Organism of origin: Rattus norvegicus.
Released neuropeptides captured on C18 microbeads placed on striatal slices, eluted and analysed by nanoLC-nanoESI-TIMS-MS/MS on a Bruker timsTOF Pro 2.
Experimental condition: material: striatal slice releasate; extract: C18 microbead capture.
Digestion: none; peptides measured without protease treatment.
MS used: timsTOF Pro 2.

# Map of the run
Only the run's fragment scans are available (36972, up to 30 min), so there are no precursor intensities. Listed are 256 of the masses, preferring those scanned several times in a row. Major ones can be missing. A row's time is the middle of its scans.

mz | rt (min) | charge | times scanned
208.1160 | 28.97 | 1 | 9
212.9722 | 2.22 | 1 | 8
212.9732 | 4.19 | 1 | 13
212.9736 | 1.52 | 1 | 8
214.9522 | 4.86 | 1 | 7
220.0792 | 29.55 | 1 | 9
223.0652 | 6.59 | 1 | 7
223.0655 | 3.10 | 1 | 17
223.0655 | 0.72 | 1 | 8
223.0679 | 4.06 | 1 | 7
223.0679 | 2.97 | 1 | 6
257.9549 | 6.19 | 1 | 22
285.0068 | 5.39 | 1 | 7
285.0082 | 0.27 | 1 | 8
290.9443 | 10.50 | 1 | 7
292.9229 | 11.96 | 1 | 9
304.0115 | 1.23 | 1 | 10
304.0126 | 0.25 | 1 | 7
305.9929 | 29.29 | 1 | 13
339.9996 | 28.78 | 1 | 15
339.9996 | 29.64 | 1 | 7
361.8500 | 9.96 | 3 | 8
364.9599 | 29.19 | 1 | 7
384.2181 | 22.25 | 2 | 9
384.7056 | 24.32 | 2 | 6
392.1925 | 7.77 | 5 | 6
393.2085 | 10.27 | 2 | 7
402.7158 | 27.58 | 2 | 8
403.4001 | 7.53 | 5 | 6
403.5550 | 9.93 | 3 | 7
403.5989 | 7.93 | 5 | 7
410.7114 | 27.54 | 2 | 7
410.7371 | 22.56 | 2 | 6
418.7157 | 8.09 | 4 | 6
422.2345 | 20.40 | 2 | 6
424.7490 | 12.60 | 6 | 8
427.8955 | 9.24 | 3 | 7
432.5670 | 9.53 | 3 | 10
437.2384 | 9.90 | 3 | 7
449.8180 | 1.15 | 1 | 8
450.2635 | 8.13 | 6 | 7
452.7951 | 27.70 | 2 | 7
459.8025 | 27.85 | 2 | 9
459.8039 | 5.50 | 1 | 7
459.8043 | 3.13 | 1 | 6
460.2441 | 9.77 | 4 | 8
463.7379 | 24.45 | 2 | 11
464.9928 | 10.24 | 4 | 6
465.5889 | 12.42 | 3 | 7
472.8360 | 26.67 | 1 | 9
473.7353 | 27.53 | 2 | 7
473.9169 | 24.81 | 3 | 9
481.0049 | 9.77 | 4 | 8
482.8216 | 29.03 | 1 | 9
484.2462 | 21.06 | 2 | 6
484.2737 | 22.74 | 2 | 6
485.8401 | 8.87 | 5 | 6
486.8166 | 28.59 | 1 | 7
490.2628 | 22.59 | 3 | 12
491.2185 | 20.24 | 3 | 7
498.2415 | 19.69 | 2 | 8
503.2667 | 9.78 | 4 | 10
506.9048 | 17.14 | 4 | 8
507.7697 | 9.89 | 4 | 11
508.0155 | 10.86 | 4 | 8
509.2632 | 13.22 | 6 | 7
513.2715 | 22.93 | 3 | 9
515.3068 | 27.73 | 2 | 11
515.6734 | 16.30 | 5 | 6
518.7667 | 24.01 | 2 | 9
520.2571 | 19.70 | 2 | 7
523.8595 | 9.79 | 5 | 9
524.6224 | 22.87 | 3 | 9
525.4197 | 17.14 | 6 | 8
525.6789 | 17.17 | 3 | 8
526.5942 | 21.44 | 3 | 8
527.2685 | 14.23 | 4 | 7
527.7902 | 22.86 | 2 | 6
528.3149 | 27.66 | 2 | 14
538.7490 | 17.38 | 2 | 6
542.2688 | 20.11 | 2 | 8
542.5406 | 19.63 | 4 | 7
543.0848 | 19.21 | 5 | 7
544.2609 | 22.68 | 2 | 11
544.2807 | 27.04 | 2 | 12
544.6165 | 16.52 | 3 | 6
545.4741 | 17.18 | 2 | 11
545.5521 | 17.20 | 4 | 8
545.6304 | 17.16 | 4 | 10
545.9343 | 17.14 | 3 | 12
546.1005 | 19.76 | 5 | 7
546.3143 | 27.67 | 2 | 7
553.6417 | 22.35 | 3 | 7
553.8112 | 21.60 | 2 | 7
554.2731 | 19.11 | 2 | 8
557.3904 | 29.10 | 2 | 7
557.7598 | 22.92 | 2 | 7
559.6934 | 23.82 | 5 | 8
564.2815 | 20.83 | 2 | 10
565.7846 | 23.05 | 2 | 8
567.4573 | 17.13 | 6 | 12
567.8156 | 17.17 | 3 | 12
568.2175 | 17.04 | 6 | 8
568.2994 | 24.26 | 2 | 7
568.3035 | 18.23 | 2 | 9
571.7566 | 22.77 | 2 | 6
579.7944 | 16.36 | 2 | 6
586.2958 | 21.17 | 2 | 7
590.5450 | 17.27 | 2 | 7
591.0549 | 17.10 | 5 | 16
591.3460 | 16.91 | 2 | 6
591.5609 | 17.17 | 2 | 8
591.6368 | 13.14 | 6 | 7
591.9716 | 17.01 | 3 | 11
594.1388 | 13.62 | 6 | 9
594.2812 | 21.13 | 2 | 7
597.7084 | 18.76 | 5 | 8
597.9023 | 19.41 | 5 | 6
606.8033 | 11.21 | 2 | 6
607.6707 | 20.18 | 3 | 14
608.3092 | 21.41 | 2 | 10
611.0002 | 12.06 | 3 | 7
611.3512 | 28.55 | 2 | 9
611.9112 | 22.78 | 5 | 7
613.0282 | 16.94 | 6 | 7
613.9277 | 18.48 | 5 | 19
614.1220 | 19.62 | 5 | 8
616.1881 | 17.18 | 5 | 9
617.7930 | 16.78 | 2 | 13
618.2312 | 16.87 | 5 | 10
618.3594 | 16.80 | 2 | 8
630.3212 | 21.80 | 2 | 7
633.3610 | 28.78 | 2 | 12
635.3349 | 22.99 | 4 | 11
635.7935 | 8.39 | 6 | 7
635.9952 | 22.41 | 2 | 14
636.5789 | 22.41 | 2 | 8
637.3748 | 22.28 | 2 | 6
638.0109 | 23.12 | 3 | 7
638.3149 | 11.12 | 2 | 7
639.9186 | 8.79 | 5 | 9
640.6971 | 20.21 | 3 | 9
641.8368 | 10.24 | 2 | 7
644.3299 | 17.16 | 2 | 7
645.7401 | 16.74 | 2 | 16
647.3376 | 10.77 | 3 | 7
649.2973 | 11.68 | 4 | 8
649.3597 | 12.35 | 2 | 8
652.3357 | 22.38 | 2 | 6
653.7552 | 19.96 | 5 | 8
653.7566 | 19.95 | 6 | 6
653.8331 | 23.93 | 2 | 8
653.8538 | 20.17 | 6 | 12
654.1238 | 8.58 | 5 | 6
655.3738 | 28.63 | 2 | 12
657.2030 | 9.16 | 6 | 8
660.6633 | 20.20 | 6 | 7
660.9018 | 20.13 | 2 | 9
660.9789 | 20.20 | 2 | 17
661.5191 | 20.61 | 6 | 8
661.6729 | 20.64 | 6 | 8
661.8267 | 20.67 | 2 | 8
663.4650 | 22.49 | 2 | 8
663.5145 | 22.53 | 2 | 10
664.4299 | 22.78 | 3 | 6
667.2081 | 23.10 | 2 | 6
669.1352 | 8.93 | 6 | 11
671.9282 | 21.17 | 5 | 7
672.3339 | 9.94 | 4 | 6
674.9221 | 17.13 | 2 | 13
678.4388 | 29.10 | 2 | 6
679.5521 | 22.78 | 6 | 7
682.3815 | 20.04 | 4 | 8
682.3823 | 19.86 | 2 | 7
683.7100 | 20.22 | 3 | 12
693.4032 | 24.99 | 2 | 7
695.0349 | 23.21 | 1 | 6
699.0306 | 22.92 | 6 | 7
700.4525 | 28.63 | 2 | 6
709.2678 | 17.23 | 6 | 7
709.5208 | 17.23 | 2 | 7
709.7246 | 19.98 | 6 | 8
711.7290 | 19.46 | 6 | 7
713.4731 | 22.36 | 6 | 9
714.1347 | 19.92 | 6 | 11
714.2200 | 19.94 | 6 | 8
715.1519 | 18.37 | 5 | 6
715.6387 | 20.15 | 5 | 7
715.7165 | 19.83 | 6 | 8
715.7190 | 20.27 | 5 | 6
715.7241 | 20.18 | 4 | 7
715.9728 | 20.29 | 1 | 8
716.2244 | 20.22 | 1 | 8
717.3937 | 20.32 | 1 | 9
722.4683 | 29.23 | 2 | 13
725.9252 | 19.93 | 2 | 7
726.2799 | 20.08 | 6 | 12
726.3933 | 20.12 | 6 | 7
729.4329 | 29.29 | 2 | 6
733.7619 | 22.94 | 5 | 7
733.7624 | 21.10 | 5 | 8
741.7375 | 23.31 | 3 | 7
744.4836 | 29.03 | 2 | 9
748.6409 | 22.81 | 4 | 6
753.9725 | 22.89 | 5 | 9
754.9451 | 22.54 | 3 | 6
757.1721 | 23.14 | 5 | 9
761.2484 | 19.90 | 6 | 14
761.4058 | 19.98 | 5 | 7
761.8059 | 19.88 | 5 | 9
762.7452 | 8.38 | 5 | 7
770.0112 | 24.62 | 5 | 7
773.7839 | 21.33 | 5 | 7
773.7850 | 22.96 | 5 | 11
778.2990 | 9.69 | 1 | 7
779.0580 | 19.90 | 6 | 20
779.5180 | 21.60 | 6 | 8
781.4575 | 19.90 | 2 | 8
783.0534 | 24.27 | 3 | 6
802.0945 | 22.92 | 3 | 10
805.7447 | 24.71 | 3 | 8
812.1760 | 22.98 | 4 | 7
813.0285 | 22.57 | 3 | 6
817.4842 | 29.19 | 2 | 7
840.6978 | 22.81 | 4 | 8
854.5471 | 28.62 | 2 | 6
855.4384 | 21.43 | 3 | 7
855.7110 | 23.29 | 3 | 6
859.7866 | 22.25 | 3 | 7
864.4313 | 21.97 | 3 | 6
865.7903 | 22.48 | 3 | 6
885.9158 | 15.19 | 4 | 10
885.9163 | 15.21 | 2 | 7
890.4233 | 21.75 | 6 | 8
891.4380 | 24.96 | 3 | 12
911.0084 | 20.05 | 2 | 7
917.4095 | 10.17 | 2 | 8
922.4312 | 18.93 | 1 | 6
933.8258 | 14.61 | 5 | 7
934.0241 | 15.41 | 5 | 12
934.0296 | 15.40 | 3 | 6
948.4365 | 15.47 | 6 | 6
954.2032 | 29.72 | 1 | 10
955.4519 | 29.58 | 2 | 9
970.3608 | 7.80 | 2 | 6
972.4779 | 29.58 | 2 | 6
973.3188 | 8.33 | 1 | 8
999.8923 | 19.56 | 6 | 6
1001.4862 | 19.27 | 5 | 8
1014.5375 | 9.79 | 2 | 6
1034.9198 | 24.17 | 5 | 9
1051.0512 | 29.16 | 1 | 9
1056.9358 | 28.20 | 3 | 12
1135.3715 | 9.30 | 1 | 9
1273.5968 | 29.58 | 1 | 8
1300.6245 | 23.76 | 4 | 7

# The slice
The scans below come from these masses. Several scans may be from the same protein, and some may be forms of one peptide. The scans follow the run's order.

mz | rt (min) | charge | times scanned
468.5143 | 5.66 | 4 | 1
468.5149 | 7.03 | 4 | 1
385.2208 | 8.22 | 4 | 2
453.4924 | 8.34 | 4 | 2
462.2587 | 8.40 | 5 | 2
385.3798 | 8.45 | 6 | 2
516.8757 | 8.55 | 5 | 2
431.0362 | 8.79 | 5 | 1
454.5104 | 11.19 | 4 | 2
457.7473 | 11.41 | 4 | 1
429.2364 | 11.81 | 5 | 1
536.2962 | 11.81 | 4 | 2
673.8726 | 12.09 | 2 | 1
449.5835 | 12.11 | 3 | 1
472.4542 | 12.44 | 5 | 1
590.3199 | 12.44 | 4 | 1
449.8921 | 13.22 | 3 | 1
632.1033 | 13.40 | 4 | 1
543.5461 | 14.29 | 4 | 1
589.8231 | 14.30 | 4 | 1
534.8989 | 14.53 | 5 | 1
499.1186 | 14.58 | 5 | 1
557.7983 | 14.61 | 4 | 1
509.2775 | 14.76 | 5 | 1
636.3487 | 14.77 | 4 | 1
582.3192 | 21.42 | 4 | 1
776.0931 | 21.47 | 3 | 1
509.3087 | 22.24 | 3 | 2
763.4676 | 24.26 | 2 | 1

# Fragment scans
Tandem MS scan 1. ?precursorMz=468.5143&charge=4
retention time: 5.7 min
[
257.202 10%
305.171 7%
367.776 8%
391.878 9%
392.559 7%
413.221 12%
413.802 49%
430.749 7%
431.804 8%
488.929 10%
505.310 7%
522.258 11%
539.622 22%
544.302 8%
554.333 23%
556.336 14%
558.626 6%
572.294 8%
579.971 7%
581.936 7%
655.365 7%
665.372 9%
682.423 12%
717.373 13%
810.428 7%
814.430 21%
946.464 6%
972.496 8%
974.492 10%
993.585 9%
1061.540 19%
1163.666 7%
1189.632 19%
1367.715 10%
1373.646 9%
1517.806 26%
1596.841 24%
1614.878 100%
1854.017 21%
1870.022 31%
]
Candidates, best first:
1) KKPAEKKPTTEEKKSAA (0.90)
From: Large ribosomal subunit protein uL4 (Rpl4, P50878)
Labelled peaks:
m/z 1061.540: y10
m/z 1189.632: y11
m/z 1517.806: y14
m/z 1614.878: y15
m/z 257.202: b2
m/z 554.333: b5
m/z 682.423: b6
m/z 1367.715: b12
m/z 946.464: y9-H2O
m/z 522.258: y10-H2O²⁺
m/z 1596.841: y15-H2O
m/z 665.372: b6-NH3

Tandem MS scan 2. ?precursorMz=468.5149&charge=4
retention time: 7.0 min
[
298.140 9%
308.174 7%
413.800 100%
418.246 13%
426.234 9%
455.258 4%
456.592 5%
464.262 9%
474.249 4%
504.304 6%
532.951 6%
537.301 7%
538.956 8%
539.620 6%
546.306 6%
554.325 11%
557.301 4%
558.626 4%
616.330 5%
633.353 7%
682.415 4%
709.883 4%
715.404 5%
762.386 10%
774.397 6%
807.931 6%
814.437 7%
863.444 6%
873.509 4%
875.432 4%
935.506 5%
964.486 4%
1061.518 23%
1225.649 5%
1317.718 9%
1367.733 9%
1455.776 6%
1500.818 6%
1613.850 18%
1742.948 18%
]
Same precursor as scan 1. The peaks in common include scan 1's b5, b6, b12 and y10.
Candidates, best first:
1) KKPAEKKPTTEEKKSAA (0.99)
From: Large ribosomal subunit protein uL4 (Rpl4, P50878)
Labelled peaks:
m/z 504.304: y5
m/z 633.353: y6
m/z 762.386: y7
m/z 863.444: y8
m/z 964.486: y9
m/z 1061.518: y10
m/z 1317.718: y12
m/z 807.931: y15²⁺
m/z 538.956: y15³⁺
m/z 1742.948: y16
m/z 554.325: b5
m/z 682.415: b6
m/z 1367.733: b12
m/z 456.592: b12³⁺
m/z 616.330: y6-NH3
m/z 308.174: y6-H2O²⁺
m/z 537.301: b5-NH3
m/z 464.262: prec-NH3⁴⁺
m/z 298.140: int. PAE
m/z 426.234: int. KPAE

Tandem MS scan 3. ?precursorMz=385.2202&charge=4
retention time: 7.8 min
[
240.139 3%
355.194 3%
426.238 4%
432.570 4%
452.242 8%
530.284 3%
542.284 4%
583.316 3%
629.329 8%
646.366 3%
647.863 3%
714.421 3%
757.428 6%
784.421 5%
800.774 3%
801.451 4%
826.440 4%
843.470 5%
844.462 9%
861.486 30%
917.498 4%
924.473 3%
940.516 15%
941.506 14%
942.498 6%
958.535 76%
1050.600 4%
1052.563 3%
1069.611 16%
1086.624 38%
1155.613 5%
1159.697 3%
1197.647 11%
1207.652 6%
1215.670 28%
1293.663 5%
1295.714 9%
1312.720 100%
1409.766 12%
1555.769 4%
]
Candidates, best first:
1) KPPEKPSKSERVR (0.99)
From: Microtubule-associated protein 1A (Map1a, P34926)
Labelled peaks:
m/z 646.366: y5
m/z 861.486: y7
m/z 958.535: y8
m/z 1086.624: y9
m/z 1215.670: y10
m/z 1312.720: y11
m/z 1409.766: y12
m/z 452.242: b4
m/z 629.329: y5-NH3
m/z 757.428: y6-NH3
m/z 843.470: y7-H2O
m/z 844.462: y7-NH3
m/z 940.516: y8-H2O
m/z 941.506: y8-NH3
m/z 1069.611: y9-NH3
m/z 1197.647: y10-H2O
m/z 1295.714: y11-NH3
m/z 647.863: y11-H2O²⁺
m/z 355.194: int. PEK
m/z 942.498: y8-NH3 M+1

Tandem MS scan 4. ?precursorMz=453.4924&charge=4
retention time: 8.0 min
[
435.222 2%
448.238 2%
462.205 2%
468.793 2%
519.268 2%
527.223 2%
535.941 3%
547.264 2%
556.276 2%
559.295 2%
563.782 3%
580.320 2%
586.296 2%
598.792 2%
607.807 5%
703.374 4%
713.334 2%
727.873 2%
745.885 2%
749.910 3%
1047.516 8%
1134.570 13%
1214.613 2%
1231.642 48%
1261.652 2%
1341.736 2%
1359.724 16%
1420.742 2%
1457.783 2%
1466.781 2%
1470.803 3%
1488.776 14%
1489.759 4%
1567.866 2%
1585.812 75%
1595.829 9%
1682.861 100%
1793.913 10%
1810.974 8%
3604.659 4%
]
Relative to scan 3, this peptide measures about 273.09 Da heavier. Shifted by that mass: that scan's y7 to 1134.570 (y10 here), y8 to 1231.642 (y11 here), y9 to 1359.724 (y12 here), y10 to 1488.776 (y13 here), y11 to 1585.812 (y14 here).
Candidates, best first:
1) KPPEKPSKSERVRGES (0.99)
From: Microtubule-associated protein 1A (Map1a, P34926)
Labelled peaks:
m/z 547.264: y5
m/z 703.374: y6
m/z 1047.516: y9
m/z 1134.570: y10
m/z 1231.642: y11
m/z 1359.724: y12
m/z 1488.776: y13
m/z 1585.812: y14
m/z 1682.861: y15
m/z 580.320: b5
m/z 559.295: y10-NH3²⁺
m/z 1214.613: y11-NH3
m/z 607.807: y11-NH3²⁺
m/z 1341.736: y12-H2O
m/z 435.222: b4-NH3
m/z 1810.974: prec
m/z 1489.759: y13 M+1

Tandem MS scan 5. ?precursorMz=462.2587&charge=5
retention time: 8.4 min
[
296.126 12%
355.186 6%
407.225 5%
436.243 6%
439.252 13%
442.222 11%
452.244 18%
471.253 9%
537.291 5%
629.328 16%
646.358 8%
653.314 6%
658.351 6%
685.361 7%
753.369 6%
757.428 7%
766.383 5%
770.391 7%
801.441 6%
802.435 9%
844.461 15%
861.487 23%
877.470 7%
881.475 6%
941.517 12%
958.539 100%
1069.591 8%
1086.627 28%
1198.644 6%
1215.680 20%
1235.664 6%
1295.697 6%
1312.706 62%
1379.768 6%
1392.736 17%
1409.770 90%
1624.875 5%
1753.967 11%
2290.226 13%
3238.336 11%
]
Relative to scan 3, this peptide measures about 769.41 Da heavier. Recurring here: scan 3's y5, y7, y8, y9, y10, y11 and y12.
Candidates, best first:
1) KAKEPSEKPPEKPSKSERVR (0.90)
From: Microtubule-associated protein 1A (Map1a, P34926)
Labelled peaks:
m/z 646.358: y5
m/z 861.487: y7
m/z 958.539: y8
m/z 1086.627: y9
m/z 1215.680: y10
m/z 1312.706: y11
m/z 1409.770: y12
m/z 1753.967: y15
m/z 877.470: y15²⁺
m/z 770.391: b7
m/z 629.328: y5-NH3
m/z 757.428: y6-NH3
m/z 844.461: y7-NH3
m/z 941.517: y8-NH3
m/z 471.253: y8-NH3²⁺
m/z 1069.591: y9-NH3
m/z 1198.644: y10-NH3
m/z 1295.697: y11-NH3
m/z 1392.736: y12-NH3
m/z 439.252: b4-H2O
m/z 537.291: b5-NH3
m/z 753.369: b7-NH3
m/z 881.475: b8-NH3
m/z 442.222: int. KEPS
m/z 452.244: int. EKPP
m/z 685.361: int. PSKSER

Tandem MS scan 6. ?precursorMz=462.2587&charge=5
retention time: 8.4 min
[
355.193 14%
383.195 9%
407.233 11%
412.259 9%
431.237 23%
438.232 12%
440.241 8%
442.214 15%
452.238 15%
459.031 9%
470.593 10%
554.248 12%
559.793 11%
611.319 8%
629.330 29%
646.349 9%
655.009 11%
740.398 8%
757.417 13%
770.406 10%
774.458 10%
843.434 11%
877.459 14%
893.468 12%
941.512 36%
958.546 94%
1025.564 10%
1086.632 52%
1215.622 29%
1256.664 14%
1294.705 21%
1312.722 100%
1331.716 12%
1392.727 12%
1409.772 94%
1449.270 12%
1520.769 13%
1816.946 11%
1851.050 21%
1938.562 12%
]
Same precursor as scan 5 and at about the same time. Shared peaks include that scan's b7, y5, y8, y9, y11, y12 and y15²⁺.
Candidates, best first:
1) KAKEPSEKPPEKPSKSERVR (0.99)
From: Microtubule-associated protein 1A (Map1a, P34926)
Labelled peaks:
m/z 646.349: y5
m/z 774.458: y6
m/z 431.237: y7²⁺
m/z 958.546: y8
m/z 1086.632: y9
m/z 1215.622: y10
m/z 1312.722: y11
m/z 438.232: y11³⁺
m/z 1409.772: y12
m/z 470.593: y12³⁺
m/z 877.459: y15²⁺
m/z 1851.050: y16
m/z 770.406: b7
m/z 611.319: b11²⁺
m/z 629.330: y5-NH3
m/z 757.417: y6-NH3
m/z 941.512: y8-NH3
m/z 1294.705: y11-H2O
m/z 1392.727: y12-NH3
m/z 440.241: b4-NH3
m/z 1331.716: b12-H2O
m/z 355.193: int. KEP

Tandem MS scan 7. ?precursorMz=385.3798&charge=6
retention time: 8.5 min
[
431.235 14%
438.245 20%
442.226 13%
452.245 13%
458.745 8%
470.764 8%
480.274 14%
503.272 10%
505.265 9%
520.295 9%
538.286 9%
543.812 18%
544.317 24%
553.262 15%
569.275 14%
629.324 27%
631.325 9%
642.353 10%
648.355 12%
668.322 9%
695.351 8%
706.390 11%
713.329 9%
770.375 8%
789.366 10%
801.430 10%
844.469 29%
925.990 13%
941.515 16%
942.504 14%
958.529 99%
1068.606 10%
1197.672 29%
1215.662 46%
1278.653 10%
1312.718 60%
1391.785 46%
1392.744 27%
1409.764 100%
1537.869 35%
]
Same neutral mass as scan 5, at another charge and at about the same time. Recurring here: scan 5's b7, y8, y10, y11 and y12.
Candidates, best first:
1) KAKEPSEKPPEKPSKSERVR (0.90)
From: Microtubule-associated protein 1A (Map1a, P34926)
Labelled peaks:
m/z 431.235: y7²⁺
m/z 958.529: y8
m/z 543.812: y9²⁺
m/z 1215.662: y10
m/z 1312.718: y11
m/z 438.245: y11³⁺
m/z 1409.764: y12
m/z 1537.869: y13
m/z 925.990: y16²⁺
m/z 770.375: b7
m/z 629.324: y5-NH3
m/z 844.469: y7-NH3
m/z 941.515: y8-NH3
m/z 470.764: y8-H2O²⁺
m/z 1068.606: y9-H2O
m/z 1197.672: y10-H2O
m/z 648.355: y11-NH3²⁺
m/z 1391.785: y12-H2O
m/z 1392.744: y12-NH3
m/z 538.286: b10-NH3²⁺
m/z 442.226: int. KEPS
m/z 452.245: int. EKPP
m/z 544.317: y9²⁺ M+1
m/z 942.504: y8-NH3 M+1

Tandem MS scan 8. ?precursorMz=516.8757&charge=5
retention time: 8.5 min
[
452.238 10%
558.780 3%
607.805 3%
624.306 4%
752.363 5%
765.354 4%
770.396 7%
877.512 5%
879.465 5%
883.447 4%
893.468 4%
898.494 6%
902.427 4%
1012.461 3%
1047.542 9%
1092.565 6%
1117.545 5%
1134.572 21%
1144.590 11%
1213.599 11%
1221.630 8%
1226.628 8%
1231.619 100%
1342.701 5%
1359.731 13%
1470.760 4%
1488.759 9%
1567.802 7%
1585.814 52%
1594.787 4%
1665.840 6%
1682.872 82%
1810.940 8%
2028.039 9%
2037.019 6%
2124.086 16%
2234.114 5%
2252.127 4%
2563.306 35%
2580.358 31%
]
Relative to scan 5, this peptide measures about 273.09 Da heavier. The peaks in common include scan 5's b7. Moved by the same mass: scan 5's y7 to 1134.572 (y10 here), y8 to 1231.619 (y11 here), y9 to 1359.731 (y12 here), y10 to 1488.759 (y13 here), y11 to 1585.814 (y14 here).
Candidates, best first:
1) KAKEPSEKPPEKPSKSERVRGES (0.90)
From: Microtubule-associated protein 1A (Map1a, P34926)
Labelled peaks:
m/z 1047.542: y9
m/z 1134.572: y10
m/z 1231.619: y11
m/z 1359.731: y12
m/z 1488.759: y13
m/z 1585.814: y14
m/z 1682.872: y15
m/z 1810.940: y16
m/z 2124.086: y19
m/z 1226.628: y22²⁺
m/z 770.396: b7
m/z 898.494: b8
m/z 1221.630: b11
m/z 902.427: y8-NH3
m/z 1117.545: y10-NH3
m/z 558.780: y10-H2O²⁺
m/z 1213.599: y11-H2O
m/z 607.805: y11-NH3²⁺
m/z 1342.701: y12-NH3
m/z 1470.760: y13-H2O
m/z 1567.802: y14-H2O
m/z 1665.840: y15-NH3
m/z 2580.358: prec
m/z 452.238: int. EKPP

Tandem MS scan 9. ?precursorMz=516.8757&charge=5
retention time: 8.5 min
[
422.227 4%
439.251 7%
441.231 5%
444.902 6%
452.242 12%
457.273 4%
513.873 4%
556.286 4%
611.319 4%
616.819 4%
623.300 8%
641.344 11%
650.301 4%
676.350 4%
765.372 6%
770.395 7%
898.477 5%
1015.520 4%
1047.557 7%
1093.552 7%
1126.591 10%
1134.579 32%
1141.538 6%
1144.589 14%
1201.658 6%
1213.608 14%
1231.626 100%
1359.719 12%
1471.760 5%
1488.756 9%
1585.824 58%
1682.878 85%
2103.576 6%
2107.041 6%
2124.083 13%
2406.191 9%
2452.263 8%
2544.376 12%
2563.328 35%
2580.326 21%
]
Same precursor as scan 8 and at about the same time. The peaks in common include that scan's y9, y10, y11, y12, y13, y14, y15 and y19.
Candidates, best first:
1) KAKEPSEKPPEKPSKSERVRGES (0.99)
From: Microtubule-associated protein 1A (Map1a, P34926)
Labelled peaks:
m/z 1047.557: y9
m/z 1134.579: y10
m/z 1231.626: y11
m/z 1359.719: y12
m/z 1488.756: y13
m/z 1585.824: y14
m/z 1682.878: y15
m/z 676.350: y18³⁺
m/z 2124.083: y19
m/z 2452.263: y22
m/z 457.273: b4
m/z 641.344: b6
m/z 770.395: b7
m/z 898.477: b8
m/z 611.319: b11²⁺
m/z 1213.608: y11-H2O
m/z 1471.760: y13-NH3
m/z 2107.041: y19-NH3
m/z 439.251: b4-H2O
m/z 441.231: b8-NH3²⁺
m/z 2580.326: prec
m/z 452.242: int. EKPP

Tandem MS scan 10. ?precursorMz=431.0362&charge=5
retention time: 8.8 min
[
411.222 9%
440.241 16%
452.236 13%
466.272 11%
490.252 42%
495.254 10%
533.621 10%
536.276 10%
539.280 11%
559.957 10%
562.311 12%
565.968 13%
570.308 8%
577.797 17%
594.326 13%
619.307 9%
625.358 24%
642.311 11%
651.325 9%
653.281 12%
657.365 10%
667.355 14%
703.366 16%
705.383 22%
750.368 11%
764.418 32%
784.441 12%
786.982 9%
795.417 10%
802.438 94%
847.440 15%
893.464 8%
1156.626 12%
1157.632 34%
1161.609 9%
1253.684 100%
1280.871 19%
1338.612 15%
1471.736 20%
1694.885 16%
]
Relative to scan 7, the neutral mass is about 156.09 Da lighter. Moved by the same mass: that scan's y8 to 802.438 (y7 here), y11 to 1156.626 (y10 here), y12 to 1253.684 (y11 here).
Candidates, best first:
1) KAKEPSEKPPEKPSKSERV (0.90)
From: Microtubule-associated protein 1A (Map1a, P34926)
Labelled peaks:
m/z 490.252: y4
m/z 705.383: y6
m/z 802.438: y7
m/z 1156.626: y10
m/z 1253.684: y11
m/z 1694.885: y15
m/z 784.441: y7-H2O
m/z 570.308: y10-NH3²⁺
m/z 440.241: b4-NH3
m/z 539.280: int. PSEKP

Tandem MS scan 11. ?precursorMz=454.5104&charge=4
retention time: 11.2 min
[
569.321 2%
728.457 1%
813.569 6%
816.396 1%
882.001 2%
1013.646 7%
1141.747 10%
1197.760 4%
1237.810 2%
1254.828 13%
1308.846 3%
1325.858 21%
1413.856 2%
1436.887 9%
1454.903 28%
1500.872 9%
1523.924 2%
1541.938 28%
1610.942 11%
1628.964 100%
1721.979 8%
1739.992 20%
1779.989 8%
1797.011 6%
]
Candidates, best first:
1) GESSEALKAEKRRLIK (0.99)
From: Microtubule-associated protein 1A (Map1a, P34926)
Labelled peaks:
m/z 813.569: y6
m/z 1013.646: y8
m/z 1141.747: y9
m/z 1254.828: y10
m/z 1325.858: y11
m/z 1454.903: y12
m/z 1541.938: y13
m/z 1628.964: y14
m/z 1237.810: y10-NH3
m/z 1308.846: y11-NH3
m/z 1436.887: y12-H2O
m/z 1523.924: y13-H2O
m/z 1610.942: y14-H2O
m/z 1739.992: y15-H2O

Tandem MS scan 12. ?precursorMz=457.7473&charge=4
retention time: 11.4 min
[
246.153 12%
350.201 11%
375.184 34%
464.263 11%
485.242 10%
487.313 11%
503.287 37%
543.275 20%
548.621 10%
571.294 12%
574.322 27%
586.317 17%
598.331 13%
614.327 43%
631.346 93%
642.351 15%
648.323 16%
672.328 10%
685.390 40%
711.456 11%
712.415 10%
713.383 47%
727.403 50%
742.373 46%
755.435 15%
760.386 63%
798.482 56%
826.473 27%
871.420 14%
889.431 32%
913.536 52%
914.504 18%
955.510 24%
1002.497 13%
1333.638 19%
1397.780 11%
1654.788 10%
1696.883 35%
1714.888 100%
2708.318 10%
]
Candidates, best first:
1) LAKREEVLEEGAKEAR (0.99)
From: Microtubule-associated protein 1A (Map1a, P34926)
Labelled peaks:
m/z 246.153: y2
m/z 503.287: y4
m/z 574.322: y5
m/z 631.346: y6
m/z 760.386: y7
m/z 889.431: y8
m/z 1002.497: y9
m/z 548.621: y14³⁺
m/z 1714.888: y15
m/z 727.403: b6
m/z 826.473: b7
m/z 614.327: y6-NH3
m/z 742.373: y7-H2O
m/z 871.420: y8-H2O
m/z 1696.883: y15-H2O
m/z 798.482: a7
m/z 543.275: int. KREE

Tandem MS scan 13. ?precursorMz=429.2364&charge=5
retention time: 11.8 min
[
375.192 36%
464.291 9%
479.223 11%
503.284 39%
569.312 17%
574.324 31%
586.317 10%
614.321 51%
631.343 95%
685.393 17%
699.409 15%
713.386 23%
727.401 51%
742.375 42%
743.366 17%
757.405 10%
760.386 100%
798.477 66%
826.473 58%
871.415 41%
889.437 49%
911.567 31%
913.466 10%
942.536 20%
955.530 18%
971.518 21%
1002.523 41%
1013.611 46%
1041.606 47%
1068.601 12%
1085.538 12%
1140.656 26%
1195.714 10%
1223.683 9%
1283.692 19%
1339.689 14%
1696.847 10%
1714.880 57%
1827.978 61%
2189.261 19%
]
Compared with scan 12, the neutral mass is about 314.19 Da heavier. Shared peaks include scan 12's y4, y5, y6, y7, y8 and y15. Moved by the same mass: that scan's b6 to 1041.606 (b9 here), b7 to 1140.656 (b10 here).
Candidates, best first:
1) VSKLAKREEVLEEGAKEAR (0.99)
From: Microtubule-associated protein 1A (Map1a, P34926)
Labelled peaks:
m/z 375.192: y3
m/z 503.284: y4
m/z 574.324: y5
m/z 631.343: y6
m/z 760.386: y7
m/z 889.437: y8
m/z 1002.523: y9
m/z 1714.880: y15
m/z 1827.978: y16
m/z 1041.606: b9
m/z 1140.656: b10
m/z 614.321: y6-NH3
m/z 742.375: y7-H2O
m/z 743.366: y7-NH3
m/z 871.415: y8-H2O
m/z 1696.847: y15-H2O
m/z 1013.611: a9

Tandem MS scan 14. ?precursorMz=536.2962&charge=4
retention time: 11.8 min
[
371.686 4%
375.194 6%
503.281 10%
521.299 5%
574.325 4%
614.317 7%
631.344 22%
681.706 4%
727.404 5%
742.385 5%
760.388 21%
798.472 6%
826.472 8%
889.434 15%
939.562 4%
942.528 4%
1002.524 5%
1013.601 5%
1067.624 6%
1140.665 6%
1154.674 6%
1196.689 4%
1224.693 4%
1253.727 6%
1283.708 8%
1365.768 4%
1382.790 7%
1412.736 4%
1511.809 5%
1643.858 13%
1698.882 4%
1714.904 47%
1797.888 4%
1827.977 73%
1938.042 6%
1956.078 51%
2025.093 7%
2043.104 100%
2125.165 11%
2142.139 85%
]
Same neutral mass as scan 13, in a different charge state and at about the same time. Shared peaks include scan 13's y4, y5, y6, y7, y8, y9, y15 and y16.
Candidates, best first:
1) VSKLAKREEVLEEGAKEAR (0.99)
From: Microtubule-associated protein 1A (Map1a, P34926)
Labelled peaks:
m/z 375.194: y3
m/z 503.281: y4
m/z 574.325: y5
m/z 631.344: y6
m/z 760.388: y7
m/z 889.434: y8
m/z 1002.524: y9
m/z 1643.858: y14
m/z 1714.904: y15
m/z 1827.977: y16
m/z 1956.078: y17
m/z 2043.104: y18
m/z 681.706: y18³⁺
m/z 521.299: b9²⁺
m/z 1140.665: b10
m/z 1253.727: b11
m/z 1382.790: b12
m/z 1511.809: b13
m/z 614.317: y6-NH3
m/z 742.385: y7-H2O
m/z 371.686: y7-H2O²⁺
m/z 1938.042: y17-H2O
m/z 2025.093: y18-H2O
m/z 1365.768: b12-NH3

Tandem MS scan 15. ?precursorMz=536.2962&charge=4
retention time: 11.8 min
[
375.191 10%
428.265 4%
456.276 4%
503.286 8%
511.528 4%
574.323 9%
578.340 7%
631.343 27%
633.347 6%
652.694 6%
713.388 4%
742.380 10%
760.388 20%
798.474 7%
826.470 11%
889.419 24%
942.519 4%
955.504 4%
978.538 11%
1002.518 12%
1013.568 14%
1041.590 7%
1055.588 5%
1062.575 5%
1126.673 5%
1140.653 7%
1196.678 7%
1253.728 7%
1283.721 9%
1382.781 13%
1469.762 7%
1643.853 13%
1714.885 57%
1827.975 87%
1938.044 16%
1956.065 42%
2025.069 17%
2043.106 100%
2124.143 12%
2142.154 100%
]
Same precursor as scan 14 and at about the same time. Shared peaks include that scan's y7, y8, y9, y14, y15, y16, y17 and y18.
Candidates, best first:
1) VSKLAKREEVLEEGAKEAR (0.99)
From: Microtubule-associated protein 1A (Map1a, P34926)
Labelled peaks:
m/z 375.191: y3
m/z 503.286: y4
m/z 574.323: y5
m/z 631.343: y6
m/z 760.388: y7
m/z 889.419: y8
m/z 1002.518: y9
m/z 1643.853: y14
m/z 1714.885: y15
m/z 1827.975: y16
m/z 1956.065: y17
m/z 978.538: y17²⁺
m/z 652.694: y17³⁺
m/z 2043.106: y18
m/z 511.528: y18⁴⁺
m/z 1041.590: b9
m/z 1140.653: b10
m/z 1253.728: b11
m/z 1382.781: b12
m/z 742.380: y7-H2O
m/z 1938.044: y17-H2O
m/z 2025.069: y18-H2O
m/z 2142.154: prec

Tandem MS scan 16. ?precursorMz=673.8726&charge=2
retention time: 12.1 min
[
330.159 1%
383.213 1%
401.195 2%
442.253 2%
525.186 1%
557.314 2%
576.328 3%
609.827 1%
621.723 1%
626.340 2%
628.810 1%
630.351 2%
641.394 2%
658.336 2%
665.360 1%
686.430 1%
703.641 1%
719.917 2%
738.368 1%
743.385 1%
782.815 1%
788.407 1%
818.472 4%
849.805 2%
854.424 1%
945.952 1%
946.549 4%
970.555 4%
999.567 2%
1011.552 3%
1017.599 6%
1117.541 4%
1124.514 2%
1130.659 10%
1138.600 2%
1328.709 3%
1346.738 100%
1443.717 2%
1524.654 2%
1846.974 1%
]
Candidates, best first:
1) SELAKELAKTEK (0.99)
From: Microtubule-associated protein 1A (Map1a, P34926)
Labelled peaks:
m/z 576.328: y5
m/z 818.472: y7
m/z 946.549: y8
m/z 1017.599: y9
m/z 1130.659: y10
m/z 630.351: y11²⁺
m/z 330.159: b3
m/z 401.195: b4
m/z 658.336: b6
m/z 970.555: b9
m/z 999.567: y9-H2O
m/z 557.314: y10-NH3²⁺
m/z 665.360: prec-NH3²⁺
m/z 1346.738: prec

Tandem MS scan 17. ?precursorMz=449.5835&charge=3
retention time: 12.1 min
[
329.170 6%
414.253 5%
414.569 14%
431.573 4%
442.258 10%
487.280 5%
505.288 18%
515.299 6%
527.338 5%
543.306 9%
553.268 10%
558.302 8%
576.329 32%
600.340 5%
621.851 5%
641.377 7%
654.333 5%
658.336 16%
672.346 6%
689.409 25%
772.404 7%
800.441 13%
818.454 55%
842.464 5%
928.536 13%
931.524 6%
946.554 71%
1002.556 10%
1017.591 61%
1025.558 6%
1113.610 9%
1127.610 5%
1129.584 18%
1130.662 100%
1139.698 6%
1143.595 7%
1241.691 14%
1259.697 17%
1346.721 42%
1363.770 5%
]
The same neutral mass as scan 16, at another charge and at about the same time. Recurring here: that scan's b6, y5, y7, y8, y9 and y10.
Candidates, best first:
1) SELAKELAKTEK (0.99)
From: Microtubule-associated protein 1A (Map1a, P34926)
Labelled peaks:
m/z 505.288: y4
m/z 576.329: y5
m/z 689.409: y6
m/z 818.454: y7
m/z 946.554: y8
m/z 1017.591: y9
m/z 1130.662: y10
m/z 1259.697: y11
m/z 658.336: b6
m/z 842.464: b8
m/z 487.280: y4-H2O
m/z 558.302: y5-H2O
m/z 800.441: y7-H2O
m/z 928.536: y8-H2O
m/z 1113.610: y10-NH3
m/z 1241.691: y11-H2O
m/z 621.851: y11-NH3²⁺
m/z 1346.721: prec
m/z 442.258: int. ELAK

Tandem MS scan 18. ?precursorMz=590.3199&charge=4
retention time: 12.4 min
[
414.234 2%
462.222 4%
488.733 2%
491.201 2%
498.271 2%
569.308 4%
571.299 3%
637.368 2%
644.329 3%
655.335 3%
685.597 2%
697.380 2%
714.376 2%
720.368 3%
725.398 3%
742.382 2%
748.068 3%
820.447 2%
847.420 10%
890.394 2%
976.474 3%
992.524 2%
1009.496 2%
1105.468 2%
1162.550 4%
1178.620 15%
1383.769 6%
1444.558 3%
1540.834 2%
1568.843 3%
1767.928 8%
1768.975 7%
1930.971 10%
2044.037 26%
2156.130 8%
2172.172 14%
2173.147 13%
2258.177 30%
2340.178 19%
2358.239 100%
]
Compared with scan 14, the neutral mass is about 216.09 Da heavier. Shifted by that mass: that scan's y6 to 847.420 (y8 here), y7 to 976.474 (y9 here), y15 to 1930.971 (y17 here), y16 to 2044.037 (y18 here), y17 to 2172.172 (y19 here).
Candidates, best first:
1) VSKLAKREEVLEEGAKEARSE (0.99)
From: Microtubule-associated protein 1A (Map1a, P34926)
Labelled peaks:
m/z 462.222: y4
m/z 847.420: y8
m/z 976.474: y9
m/z 488.733: y9²⁺
m/z 1930.971: y17
m/z 644.329: y17³⁺
m/z 2044.037: y18
m/z 2172.172: y19
m/z 1568.843: b14
m/z 820.447: b15²⁺
m/z 1540.834: a14
m/z 2358.239: prec
m/z 2173.147: y19 M+1

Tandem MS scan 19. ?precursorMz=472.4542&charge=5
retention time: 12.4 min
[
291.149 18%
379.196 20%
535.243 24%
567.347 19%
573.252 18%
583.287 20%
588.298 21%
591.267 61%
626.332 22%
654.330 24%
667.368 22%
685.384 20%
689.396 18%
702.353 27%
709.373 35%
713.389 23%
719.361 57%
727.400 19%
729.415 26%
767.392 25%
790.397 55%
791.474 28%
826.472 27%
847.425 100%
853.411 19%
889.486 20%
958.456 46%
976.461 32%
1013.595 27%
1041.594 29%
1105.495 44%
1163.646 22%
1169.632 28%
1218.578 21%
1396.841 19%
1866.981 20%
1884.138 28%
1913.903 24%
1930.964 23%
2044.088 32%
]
The same neutral mass as scan 18, in a different charge state and at about the same time. Recurring here: scan 18's y8, y9 and y17.
Candidates, best first:
1) VSKLAKREEVLEEGAKEARSE (0.99)
From: Microtubule-associated protein 1A (Map1a, P34926)
Labelled peaks:
m/z 591.267: y5
m/z 719.361: y6
m/z 790.397: y7
m/z 847.425: y8
m/z 976.461: y9
m/z 1105.495: y10
m/z 1218.578: y11
m/z 1930.964: y17
m/z 1041.594: b9
m/z 573.252: y5-H2O
m/z 958.456: y9-H2O
m/z 1013.595: a9

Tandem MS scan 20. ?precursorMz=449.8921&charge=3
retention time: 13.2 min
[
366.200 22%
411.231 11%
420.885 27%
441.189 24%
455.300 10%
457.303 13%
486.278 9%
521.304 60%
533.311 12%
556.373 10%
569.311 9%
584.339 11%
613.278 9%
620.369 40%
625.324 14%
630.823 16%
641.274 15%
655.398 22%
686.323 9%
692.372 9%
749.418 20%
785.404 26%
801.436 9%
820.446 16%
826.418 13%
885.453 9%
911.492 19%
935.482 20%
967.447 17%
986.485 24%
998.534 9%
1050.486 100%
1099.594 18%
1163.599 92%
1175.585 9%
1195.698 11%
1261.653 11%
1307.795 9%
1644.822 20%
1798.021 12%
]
Candidates, best first:
1) SPLDDAEVKKVM[Oxidation] (0.99)
From: Vesicle-associated membrane protein-associated protein B (Vapb, Q9Z269)
Labelled peaks:
m/z 521.304: y4
m/z 620.369: y5
m/z 749.418: y6
m/z 820.446: y7
m/z 935.482: y8
m/z 1050.486: y9
m/z 1163.599: y10
m/z 630.823: y11²⁺
m/z 420.885: y11³⁺
m/z 457.303: y4-CH4SO
m/z 556.373: y5-CH4SO
m/z 366.200: y6-H2O²⁺
m/z 1099.594: y10-CH4SO
m/z 441.189: int. PLDD
m/z 641.274: int. PLDDAE

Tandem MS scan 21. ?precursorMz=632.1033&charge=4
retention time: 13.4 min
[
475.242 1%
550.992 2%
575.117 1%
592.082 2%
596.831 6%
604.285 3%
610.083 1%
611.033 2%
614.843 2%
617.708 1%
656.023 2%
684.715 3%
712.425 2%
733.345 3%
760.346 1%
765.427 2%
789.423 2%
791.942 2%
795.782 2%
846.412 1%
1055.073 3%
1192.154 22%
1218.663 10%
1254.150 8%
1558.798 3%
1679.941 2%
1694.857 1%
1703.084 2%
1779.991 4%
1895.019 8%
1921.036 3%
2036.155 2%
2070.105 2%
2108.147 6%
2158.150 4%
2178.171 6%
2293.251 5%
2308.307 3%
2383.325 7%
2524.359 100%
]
Candidates, best first:
1) AAPKTAVSKLAKREEVLEEGAKEA (0.90)
From: Microtubule-associated protein 1A (Map1a, P34926)
Labelled peaks:
m/z 475.242: y5
m/z 604.285: y6
m/z 733.345: y7
m/z 846.412: y8
m/z 1558.798: y14
m/z 2158.150: y20
m/z 2383.325: y22
m/z 1192.154: y22²⁺
m/z 1679.941: b16
m/z 2108.147: b20
m/z 1218.663: b23²⁺

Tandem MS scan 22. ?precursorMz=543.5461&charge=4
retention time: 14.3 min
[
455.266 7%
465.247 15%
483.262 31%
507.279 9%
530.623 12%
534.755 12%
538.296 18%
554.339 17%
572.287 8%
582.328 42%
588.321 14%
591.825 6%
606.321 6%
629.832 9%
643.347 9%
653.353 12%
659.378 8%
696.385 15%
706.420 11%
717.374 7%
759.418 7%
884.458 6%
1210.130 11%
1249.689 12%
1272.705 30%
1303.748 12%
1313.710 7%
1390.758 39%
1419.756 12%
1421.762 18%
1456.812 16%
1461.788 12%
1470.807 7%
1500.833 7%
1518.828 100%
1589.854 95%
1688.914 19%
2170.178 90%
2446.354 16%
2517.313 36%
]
Candidates, best first:
1) RQPTVAGASKTRPDFRALVT (0.90)
From: Glutamate receptor ionotropic, NMDA 2B (Grin2b, Q00960)
Labelled peaks:
m/z 706.420: y6
m/z 588.321: y10²⁺
m/z 1303.748: y11
m/z 1390.758: y12
m/z 1461.788: y13
m/z 1518.828: y14
m/z 1589.854: y15
m/z 530.623: y15³⁺
m/z 1688.914: y16
m/z 483.262: b4
m/z 582.328: b5
m/z 653.353: b6
m/z 538.296: b15³⁺
m/z 643.347: y11-H2O²⁺
m/z 1500.833: y14-H2O
m/z 465.247: b4-H2O
m/z 455.266: a4
m/z 554.339: a5

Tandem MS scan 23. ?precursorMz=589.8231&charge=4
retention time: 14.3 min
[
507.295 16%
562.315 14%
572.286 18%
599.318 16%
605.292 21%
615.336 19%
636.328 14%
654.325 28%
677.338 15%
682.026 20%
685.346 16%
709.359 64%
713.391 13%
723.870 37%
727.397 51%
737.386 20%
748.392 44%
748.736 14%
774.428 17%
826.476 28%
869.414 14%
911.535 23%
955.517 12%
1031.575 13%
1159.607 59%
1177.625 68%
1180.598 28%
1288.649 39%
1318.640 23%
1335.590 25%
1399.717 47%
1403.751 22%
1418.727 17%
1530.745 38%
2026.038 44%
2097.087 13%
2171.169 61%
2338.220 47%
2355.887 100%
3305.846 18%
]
Against scan 12, the neutral mass is about 528.30 Da heavier. The peaks in common include scan 12's b6 and b7. Moved by the same mass: scan 12's y4 to 1031.575 (y9 here).
Candidates, best first:
1) LAKREEVLEEGAKEARSELAK (0.99)
From: Microtubule-associated protein 1A (Map1a, P34926)
Labelled peaks:
m/z 774.428: y7
m/z 1031.575: y9
m/z 1159.607: y11
m/z 1288.649: y12
m/z 709.359: y13²⁺
m/z 1530.745: y14
m/z 682.026: y18³⁺
m/z 748.392: y20³⁺
m/z 727.397: b6
m/z 826.476: b7
m/z 599.318: b10²⁺
m/z 2026.038: b18
m/z 737.386: b20³⁺
m/z 507.295: y9-H2O²⁺
m/z 636.328: y12-NH3²⁺
m/z 1399.717: y13-H2O
m/z 1180.598: b10-NH3
m/z 654.325: b12-H2O²⁺
m/z 748.736: y20³⁺ M+1

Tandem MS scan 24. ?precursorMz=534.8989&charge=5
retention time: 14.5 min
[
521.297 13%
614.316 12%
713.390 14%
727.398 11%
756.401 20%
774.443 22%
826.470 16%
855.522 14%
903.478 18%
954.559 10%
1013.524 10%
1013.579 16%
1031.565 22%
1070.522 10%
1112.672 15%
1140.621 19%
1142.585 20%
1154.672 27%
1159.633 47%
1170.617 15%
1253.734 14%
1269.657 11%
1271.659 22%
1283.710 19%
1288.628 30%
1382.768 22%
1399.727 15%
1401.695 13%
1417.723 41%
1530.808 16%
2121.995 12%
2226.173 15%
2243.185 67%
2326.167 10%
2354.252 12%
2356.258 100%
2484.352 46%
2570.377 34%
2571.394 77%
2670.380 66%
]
Compared with scan 18, the neutral mass is about 312.21 Da heavier. Shifted by that mass: that scan's y4 to 774.443 (y7 here), y8 to 1159.633 (y11 here), y17 to 2243.185 (y20 here), y18 to 2356.258 (y21 here), y19 to 2484.352 (y22 here).
Candidates, best first:
1) VSKLAKREEVLEEGAKEARSELAK (0.99)
From: Microtubule-associated protein 1A (Map1a, P34926)
Labelled peaks:
m/z 774.443: y7
m/z 903.478: y8
m/z 1031.565: y9
m/z 1159.633: y11
m/z 1288.628: y12
m/z 1417.723: y13
m/z 1530.808: y14
m/z 2243.185: y20
m/z 2356.258: y21
m/z 2484.352: y22
m/z 2571.394: y23
m/z 521.297: b9²⁺
m/z 1253.734: b11
m/z 1382.768: b12
m/z 756.401: b13²⁺
m/z 1170.617: b21²⁺
m/z 1013.579: y9-H2O
m/z 1142.585: y11-NH3
m/z 1271.659: y12-NH3
m/z 1399.727: y13-H2O
m/z 1013.524: y18-H2O²⁺
m/z 2226.173: y20-NH3

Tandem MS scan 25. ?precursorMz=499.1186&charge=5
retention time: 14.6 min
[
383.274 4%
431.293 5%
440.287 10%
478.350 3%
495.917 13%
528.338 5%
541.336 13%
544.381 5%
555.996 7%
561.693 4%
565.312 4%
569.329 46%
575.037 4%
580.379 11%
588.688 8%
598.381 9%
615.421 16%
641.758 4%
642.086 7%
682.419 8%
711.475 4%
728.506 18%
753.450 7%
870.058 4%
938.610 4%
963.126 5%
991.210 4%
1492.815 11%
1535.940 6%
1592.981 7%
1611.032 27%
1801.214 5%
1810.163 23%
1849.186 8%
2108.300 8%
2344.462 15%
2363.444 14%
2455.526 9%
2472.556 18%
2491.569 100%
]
Candidates, best first:
1) RLIGELAKEIRKEKVLAIRKK (0.99)
From: S100 calcium binding protein A13 (S100a13, A0ABK0L907)
Labelled peaks:
m/z 431.293: y3
m/z 544.381: y4
m/z 615.421: y5
m/z 728.506: y6
m/z 478.350: y8²⁺
m/z 1611.032: y13
m/z 870.058: y14²⁺
m/z 580.379: y14³⁺
m/z 1810.163: y15
m/z 641.758: y16³⁺
m/z 383.274: b3
m/z 440.287: b4
m/z 569.329: b5
m/z 682.419: b6
m/z 753.450: b7
m/z 588.688: b15³⁺
m/z 598.381: y5-NH3
m/z 711.475: y6-NH3
m/z 938.610: y8-NH3
m/z 1592.981: y13-H2O
m/z 541.336: a5
m/z 2491.569: prec
m/z 642.086: y16³⁺ M+1

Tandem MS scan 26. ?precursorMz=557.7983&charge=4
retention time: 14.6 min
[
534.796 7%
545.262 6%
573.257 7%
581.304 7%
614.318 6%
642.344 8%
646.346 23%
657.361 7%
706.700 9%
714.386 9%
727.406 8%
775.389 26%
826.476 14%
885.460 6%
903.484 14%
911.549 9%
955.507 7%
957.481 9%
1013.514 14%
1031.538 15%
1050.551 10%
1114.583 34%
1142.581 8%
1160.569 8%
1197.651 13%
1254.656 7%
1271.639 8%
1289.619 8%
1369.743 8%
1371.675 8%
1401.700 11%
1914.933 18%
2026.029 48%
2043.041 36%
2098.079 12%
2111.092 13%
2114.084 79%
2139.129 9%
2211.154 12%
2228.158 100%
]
Compared with scan 23, the neutral mass is about 128.10 Da lighter. Recurring here: scan 23's b6, b7 and b18. Moved by the same mass: that scan's y9 to 903.484 (y8 here), y12 to 1160.569 (y11 here).
Candidates, best first:
1) LAKREEVLEEGAKEARSELA (0.99)
From: Microtubule-associated protein 1A (Map1a, P34926)
Labelled peaks:
m/z 646.346: y6
m/z 775.389: y7
m/z 903.484: y8
m/z 1031.538: y10
m/z 1160.569: y11
m/z 1289.619: y12
m/z 727.406: b6
m/z 826.476: b7
m/z 534.796: b9²⁺
m/z 1197.651: b10
m/z 1254.656: b11
m/z 2026.029: b18
m/z 1013.514: b18²⁺
m/z 2139.129: b19
m/z 885.460: y8-H2O
m/z 957.481: y9-NH3
m/z 1142.581: y11-H2O
m/z 1271.639: y12-H2O
m/z 2098.079: y19-NH3
m/z 1114.583: prec²⁺
m/z 2228.158: prec

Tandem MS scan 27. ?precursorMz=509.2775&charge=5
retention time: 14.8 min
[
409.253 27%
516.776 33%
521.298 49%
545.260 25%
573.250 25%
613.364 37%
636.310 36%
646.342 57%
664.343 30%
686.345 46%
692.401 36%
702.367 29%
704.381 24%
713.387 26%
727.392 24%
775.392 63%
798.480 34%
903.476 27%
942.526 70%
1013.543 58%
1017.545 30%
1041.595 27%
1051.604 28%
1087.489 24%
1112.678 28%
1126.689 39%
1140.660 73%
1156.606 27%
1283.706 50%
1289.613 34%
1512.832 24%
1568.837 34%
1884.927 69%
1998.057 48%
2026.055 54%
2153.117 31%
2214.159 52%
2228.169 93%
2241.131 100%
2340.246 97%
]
Compared with scan 24, this peptide measures about 128.11 Da lighter. Recurring here: that scan's b9²⁺. Moved by the same mass: scan 24's y7 to 646.342 (y6 here), y9 to 903.476 (y8 here), y13 to 1289.613 (y12 here), y21 to 2228.169 (y20 here).
Candidates, best first:
1) VSKLAKREEVLEEGAKEARSELA (0.90)
From: Microtubule-associated protein 1A (Map1a, P34926)
Labelled peaks:
m/z 646.342: y6
m/z 775.392: y7
m/z 903.476: y8
m/z 1289.613: y12
m/z 2228.169: y20
m/z 1041.595: b9
m/z 521.298: b9²⁺
m/z 1140.660: b10
m/z 1568.837: b14
m/z 2340.246: b21
m/z 1013.543: y10-H2O
m/z 636.310: y12-H2O²⁺
m/z 2026.055: y18-H2O
m/z 1112.678: a10

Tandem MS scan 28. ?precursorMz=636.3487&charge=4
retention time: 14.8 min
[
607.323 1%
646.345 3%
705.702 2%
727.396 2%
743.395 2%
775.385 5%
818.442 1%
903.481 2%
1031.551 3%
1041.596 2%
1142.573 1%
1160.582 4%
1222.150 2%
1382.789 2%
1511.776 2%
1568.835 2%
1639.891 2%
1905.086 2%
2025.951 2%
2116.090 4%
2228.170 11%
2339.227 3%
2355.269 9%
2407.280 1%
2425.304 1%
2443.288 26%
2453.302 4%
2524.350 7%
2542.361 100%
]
The same neutral mass as scan 27, at another charge and at about the same time. The peaks in common include that scan's b9, b14, y6, y7, y8 and y20.
Candidates, best first:
1) VSKLAKREEVLEEGAKEARSELA (0.99)
From: Microtubule-associated protein 1A (Map1a, P34926)
Labelled peaks:
m/z 646.345: y6
m/z 775.385: y7
m/z 903.481: y8
m/z 1160.582: y11
m/z 705.702: y19³⁺
m/z 2228.170: y20
m/z 743.395: y20³⁺
m/z 2443.288: y22
m/z 1222.150: y22²⁺
m/z 1041.596: b9
m/z 1382.789: b12
m/z 1568.835: b14
m/z 1639.891: b15
m/z 2453.302: b22
m/z 818.442: b22³⁺
m/z 1142.573: y11-H2O
m/z 2339.227: y21-NH3
m/z 2425.304: y22-H2O
m/z 2542.361: prec

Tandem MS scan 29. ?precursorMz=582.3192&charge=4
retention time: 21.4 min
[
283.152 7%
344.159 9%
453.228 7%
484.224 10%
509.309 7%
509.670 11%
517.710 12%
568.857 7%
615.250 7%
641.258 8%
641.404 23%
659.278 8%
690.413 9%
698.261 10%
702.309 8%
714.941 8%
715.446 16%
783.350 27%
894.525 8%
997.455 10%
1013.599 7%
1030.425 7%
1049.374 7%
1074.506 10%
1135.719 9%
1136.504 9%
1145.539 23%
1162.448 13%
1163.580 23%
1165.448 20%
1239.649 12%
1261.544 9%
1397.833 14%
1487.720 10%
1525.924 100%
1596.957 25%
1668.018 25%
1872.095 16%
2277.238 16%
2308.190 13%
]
Candidates, best first:
1) YFGSGFAAPFFIVRHQLLKK (0.90)
From: Cytochrome c oxidase subunit 7C, mitochondrial (Cox7c, P80432)
Labelled peaks:
m/z 641.404: y10²⁺
m/z 714.941: y11²⁺
m/z 1525.924: y12
m/z 509.309: y12³⁺
m/z 1596.957: y13
m/z 1668.018: y14
m/z 1872.095: y16
m/z 659.278: b6
m/z 641.258: b6-H2O
m/z 783.350: b8-H2O

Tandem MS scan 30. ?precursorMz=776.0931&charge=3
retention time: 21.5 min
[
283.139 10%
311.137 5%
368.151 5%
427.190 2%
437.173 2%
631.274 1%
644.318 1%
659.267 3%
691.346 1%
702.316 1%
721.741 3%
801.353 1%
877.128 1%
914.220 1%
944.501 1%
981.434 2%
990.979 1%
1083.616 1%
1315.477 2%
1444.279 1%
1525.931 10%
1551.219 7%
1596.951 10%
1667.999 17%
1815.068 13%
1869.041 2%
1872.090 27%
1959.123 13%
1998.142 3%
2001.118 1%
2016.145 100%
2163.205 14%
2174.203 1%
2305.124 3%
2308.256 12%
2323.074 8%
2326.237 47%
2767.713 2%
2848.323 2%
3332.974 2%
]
The same neutral mass as scan 29, in a different charge state and at about the same time. The peaks in common include scan 29's y12, y13, y14 and y16.
Candidates, best first:
1) YFGSGFAAPFFIVRHQLLKK (0.90)
From: Cytochrome c oxidase subunit 7C, mitochondrial (Cox7c, P80432)
Labelled peaks:
m/z 1525.931: y12
m/z 1596.951: y13
m/z 1667.999: y14
m/z 1815.068: y15
m/z 1872.090: y16
m/z 1959.123: y17
m/z 2016.145: y18
m/z 2163.205: y19
m/z 721.741: y19³⁺
m/z 311.137: b2
m/z 801.353: b8
m/z 1998.142: y18-H2O
m/z 283.139: a2

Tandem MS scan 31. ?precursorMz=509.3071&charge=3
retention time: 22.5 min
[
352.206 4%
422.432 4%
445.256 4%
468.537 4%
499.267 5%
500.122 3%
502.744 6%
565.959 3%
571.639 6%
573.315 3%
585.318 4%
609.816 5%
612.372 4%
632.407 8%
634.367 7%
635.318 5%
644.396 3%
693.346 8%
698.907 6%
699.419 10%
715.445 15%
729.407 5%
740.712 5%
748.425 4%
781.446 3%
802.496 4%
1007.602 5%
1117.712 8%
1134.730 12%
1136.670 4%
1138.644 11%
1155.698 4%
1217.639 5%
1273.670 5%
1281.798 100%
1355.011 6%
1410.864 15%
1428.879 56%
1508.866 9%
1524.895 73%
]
Candidates, best first:
1) PFFIVRHQLLKK (0.80)
2) none of these (0.20)
From: Cytochrome c oxidase subunit 7C, mitochondrial (Cox7c, P80432), if the peptide is right
Labelled peaks:
m/z 1134.730: y9
m/z 1281.798: y10
m/z 1428.879: y11
m/z 1138.644: b9
m/z 1117.712: y9-NH3

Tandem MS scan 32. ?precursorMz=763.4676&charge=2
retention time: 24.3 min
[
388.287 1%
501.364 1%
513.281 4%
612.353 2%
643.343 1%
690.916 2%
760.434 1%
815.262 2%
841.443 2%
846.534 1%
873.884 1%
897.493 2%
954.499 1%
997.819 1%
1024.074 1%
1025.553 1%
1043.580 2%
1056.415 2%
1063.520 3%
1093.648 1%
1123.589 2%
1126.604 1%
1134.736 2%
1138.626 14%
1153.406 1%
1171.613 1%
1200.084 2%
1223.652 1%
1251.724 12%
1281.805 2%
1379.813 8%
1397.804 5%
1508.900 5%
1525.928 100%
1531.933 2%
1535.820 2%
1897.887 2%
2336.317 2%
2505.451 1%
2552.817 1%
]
Candidates, best first:
1) PFFIVRHQLLKK (0.99)
From: Cytochrome c oxidase subunit 7C, mitochondrial (Cox7c, P80432)
Labelled peaks:
m/z 388.287: y3
m/z 501.364: y4
m/z 1134.736: y9
m/z 1281.805: y10
m/z 760.434: b6
m/z 897.493: b7
m/z 1025.553: b8
m/z 513.281: b8²⁺
m/z 1138.626: b9
m/z 1251.724: b10
m/z 1379.813: b11
m/z 1525.928: prec

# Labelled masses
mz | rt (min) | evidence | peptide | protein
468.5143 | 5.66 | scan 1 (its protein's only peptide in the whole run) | KKPAEKKPTTEEKKSAA | Rpl4 (rests on one peptide)
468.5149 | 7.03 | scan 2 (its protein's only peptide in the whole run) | KKPAEKKPTTEEKKSAA | Rpl4 (rests on one peptide)
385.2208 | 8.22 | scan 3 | KPPEKPSKSERVR | Map1a
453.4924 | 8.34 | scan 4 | KPPEKPSKSERVRGES | Map1a
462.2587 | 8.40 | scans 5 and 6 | KAKEPSEKPPEKPSKSERVR | Map1a
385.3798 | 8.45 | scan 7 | KAKEPSEKPPEKPSKSERVR | Map1a
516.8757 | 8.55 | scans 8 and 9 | KAKEPSEKPPEKPSKSERVRGES | Map1a
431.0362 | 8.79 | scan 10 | KAKEPSEKPPEKPSKSERV | Map1a
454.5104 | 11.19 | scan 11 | GESSEALKAEKRRLIK | Map1a
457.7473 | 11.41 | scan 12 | LAKREEVLEEGAKEAR | Map1a
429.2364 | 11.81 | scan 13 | VSKLAKREEVLEEGAKEAR | Map1a
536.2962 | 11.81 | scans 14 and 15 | VSKLAKREEVLEEGAKEAR | Map1a
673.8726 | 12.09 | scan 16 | SELAKELAKTEK | Map1a
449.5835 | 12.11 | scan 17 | SELAKELAKTEK | Map1a
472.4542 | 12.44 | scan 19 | VSKLAKREEVLEEGAKEARSE | Map1a
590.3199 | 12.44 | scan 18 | VSKLAKREEVLEEGAKEARSE | Map1a
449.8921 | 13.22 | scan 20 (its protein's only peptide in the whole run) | SPLDDAEVKKVM[Oxidation] | Vapb (rests on one peptide)
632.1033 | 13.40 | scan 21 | AAPKTAVSKLAKREEVLEEGAKEA | Map1a
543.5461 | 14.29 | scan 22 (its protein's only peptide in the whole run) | RQPTVAGASKTRPDFRALVT | Grin2b (rests on one peptide)
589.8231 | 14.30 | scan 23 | LAKREEVLEEGAKEARSELAK | Map1a
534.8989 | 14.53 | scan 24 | VSKLAKREEVLEEGAKEARSELAK | Map1a
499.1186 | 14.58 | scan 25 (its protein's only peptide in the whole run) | RLIGELAKEIRKEKVLAIRKK | S100a13 (rests on one peptide)
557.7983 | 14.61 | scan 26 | LAKREEVLEEGAKEARSELA | Map1a
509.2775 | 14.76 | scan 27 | VSKLAKREEVLEEGAKEARSELA | Map1a
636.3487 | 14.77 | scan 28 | VSKLAKREEVLEEGAKEARSELA | Map1a
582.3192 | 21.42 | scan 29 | YFGSGFAAPFFIVRHQLLKK | Cox7c
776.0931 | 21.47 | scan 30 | YFGSGFAAPFFIVRHQLLKK | Cox7c
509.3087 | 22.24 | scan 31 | PFFIVRHQLLKK (uncertain) | Cox7c, if the peptide is right
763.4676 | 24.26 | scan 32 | PFFIVRHQLLKK | Cox7c

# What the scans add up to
- Scans 3, 4, 5, 6, 7, 8, 9, 10, 11, 12, 13, 14, 15, 16, 17, 18, 19, 21, 23, 24, 26, 27 and 28: 15 peptides of Microtubule-associated protein 1A (Map1a, P34926). These scans cover residues 325-397 of its 2774 residues.
- Scans 29, 30 and 32: 2 peptides of Cytochrome c oxidase subunit 7C, mitochondrial (Cox7c, P80432). These scans cover residues 44-63 of its 63 residues. Scan 31 may belong here too.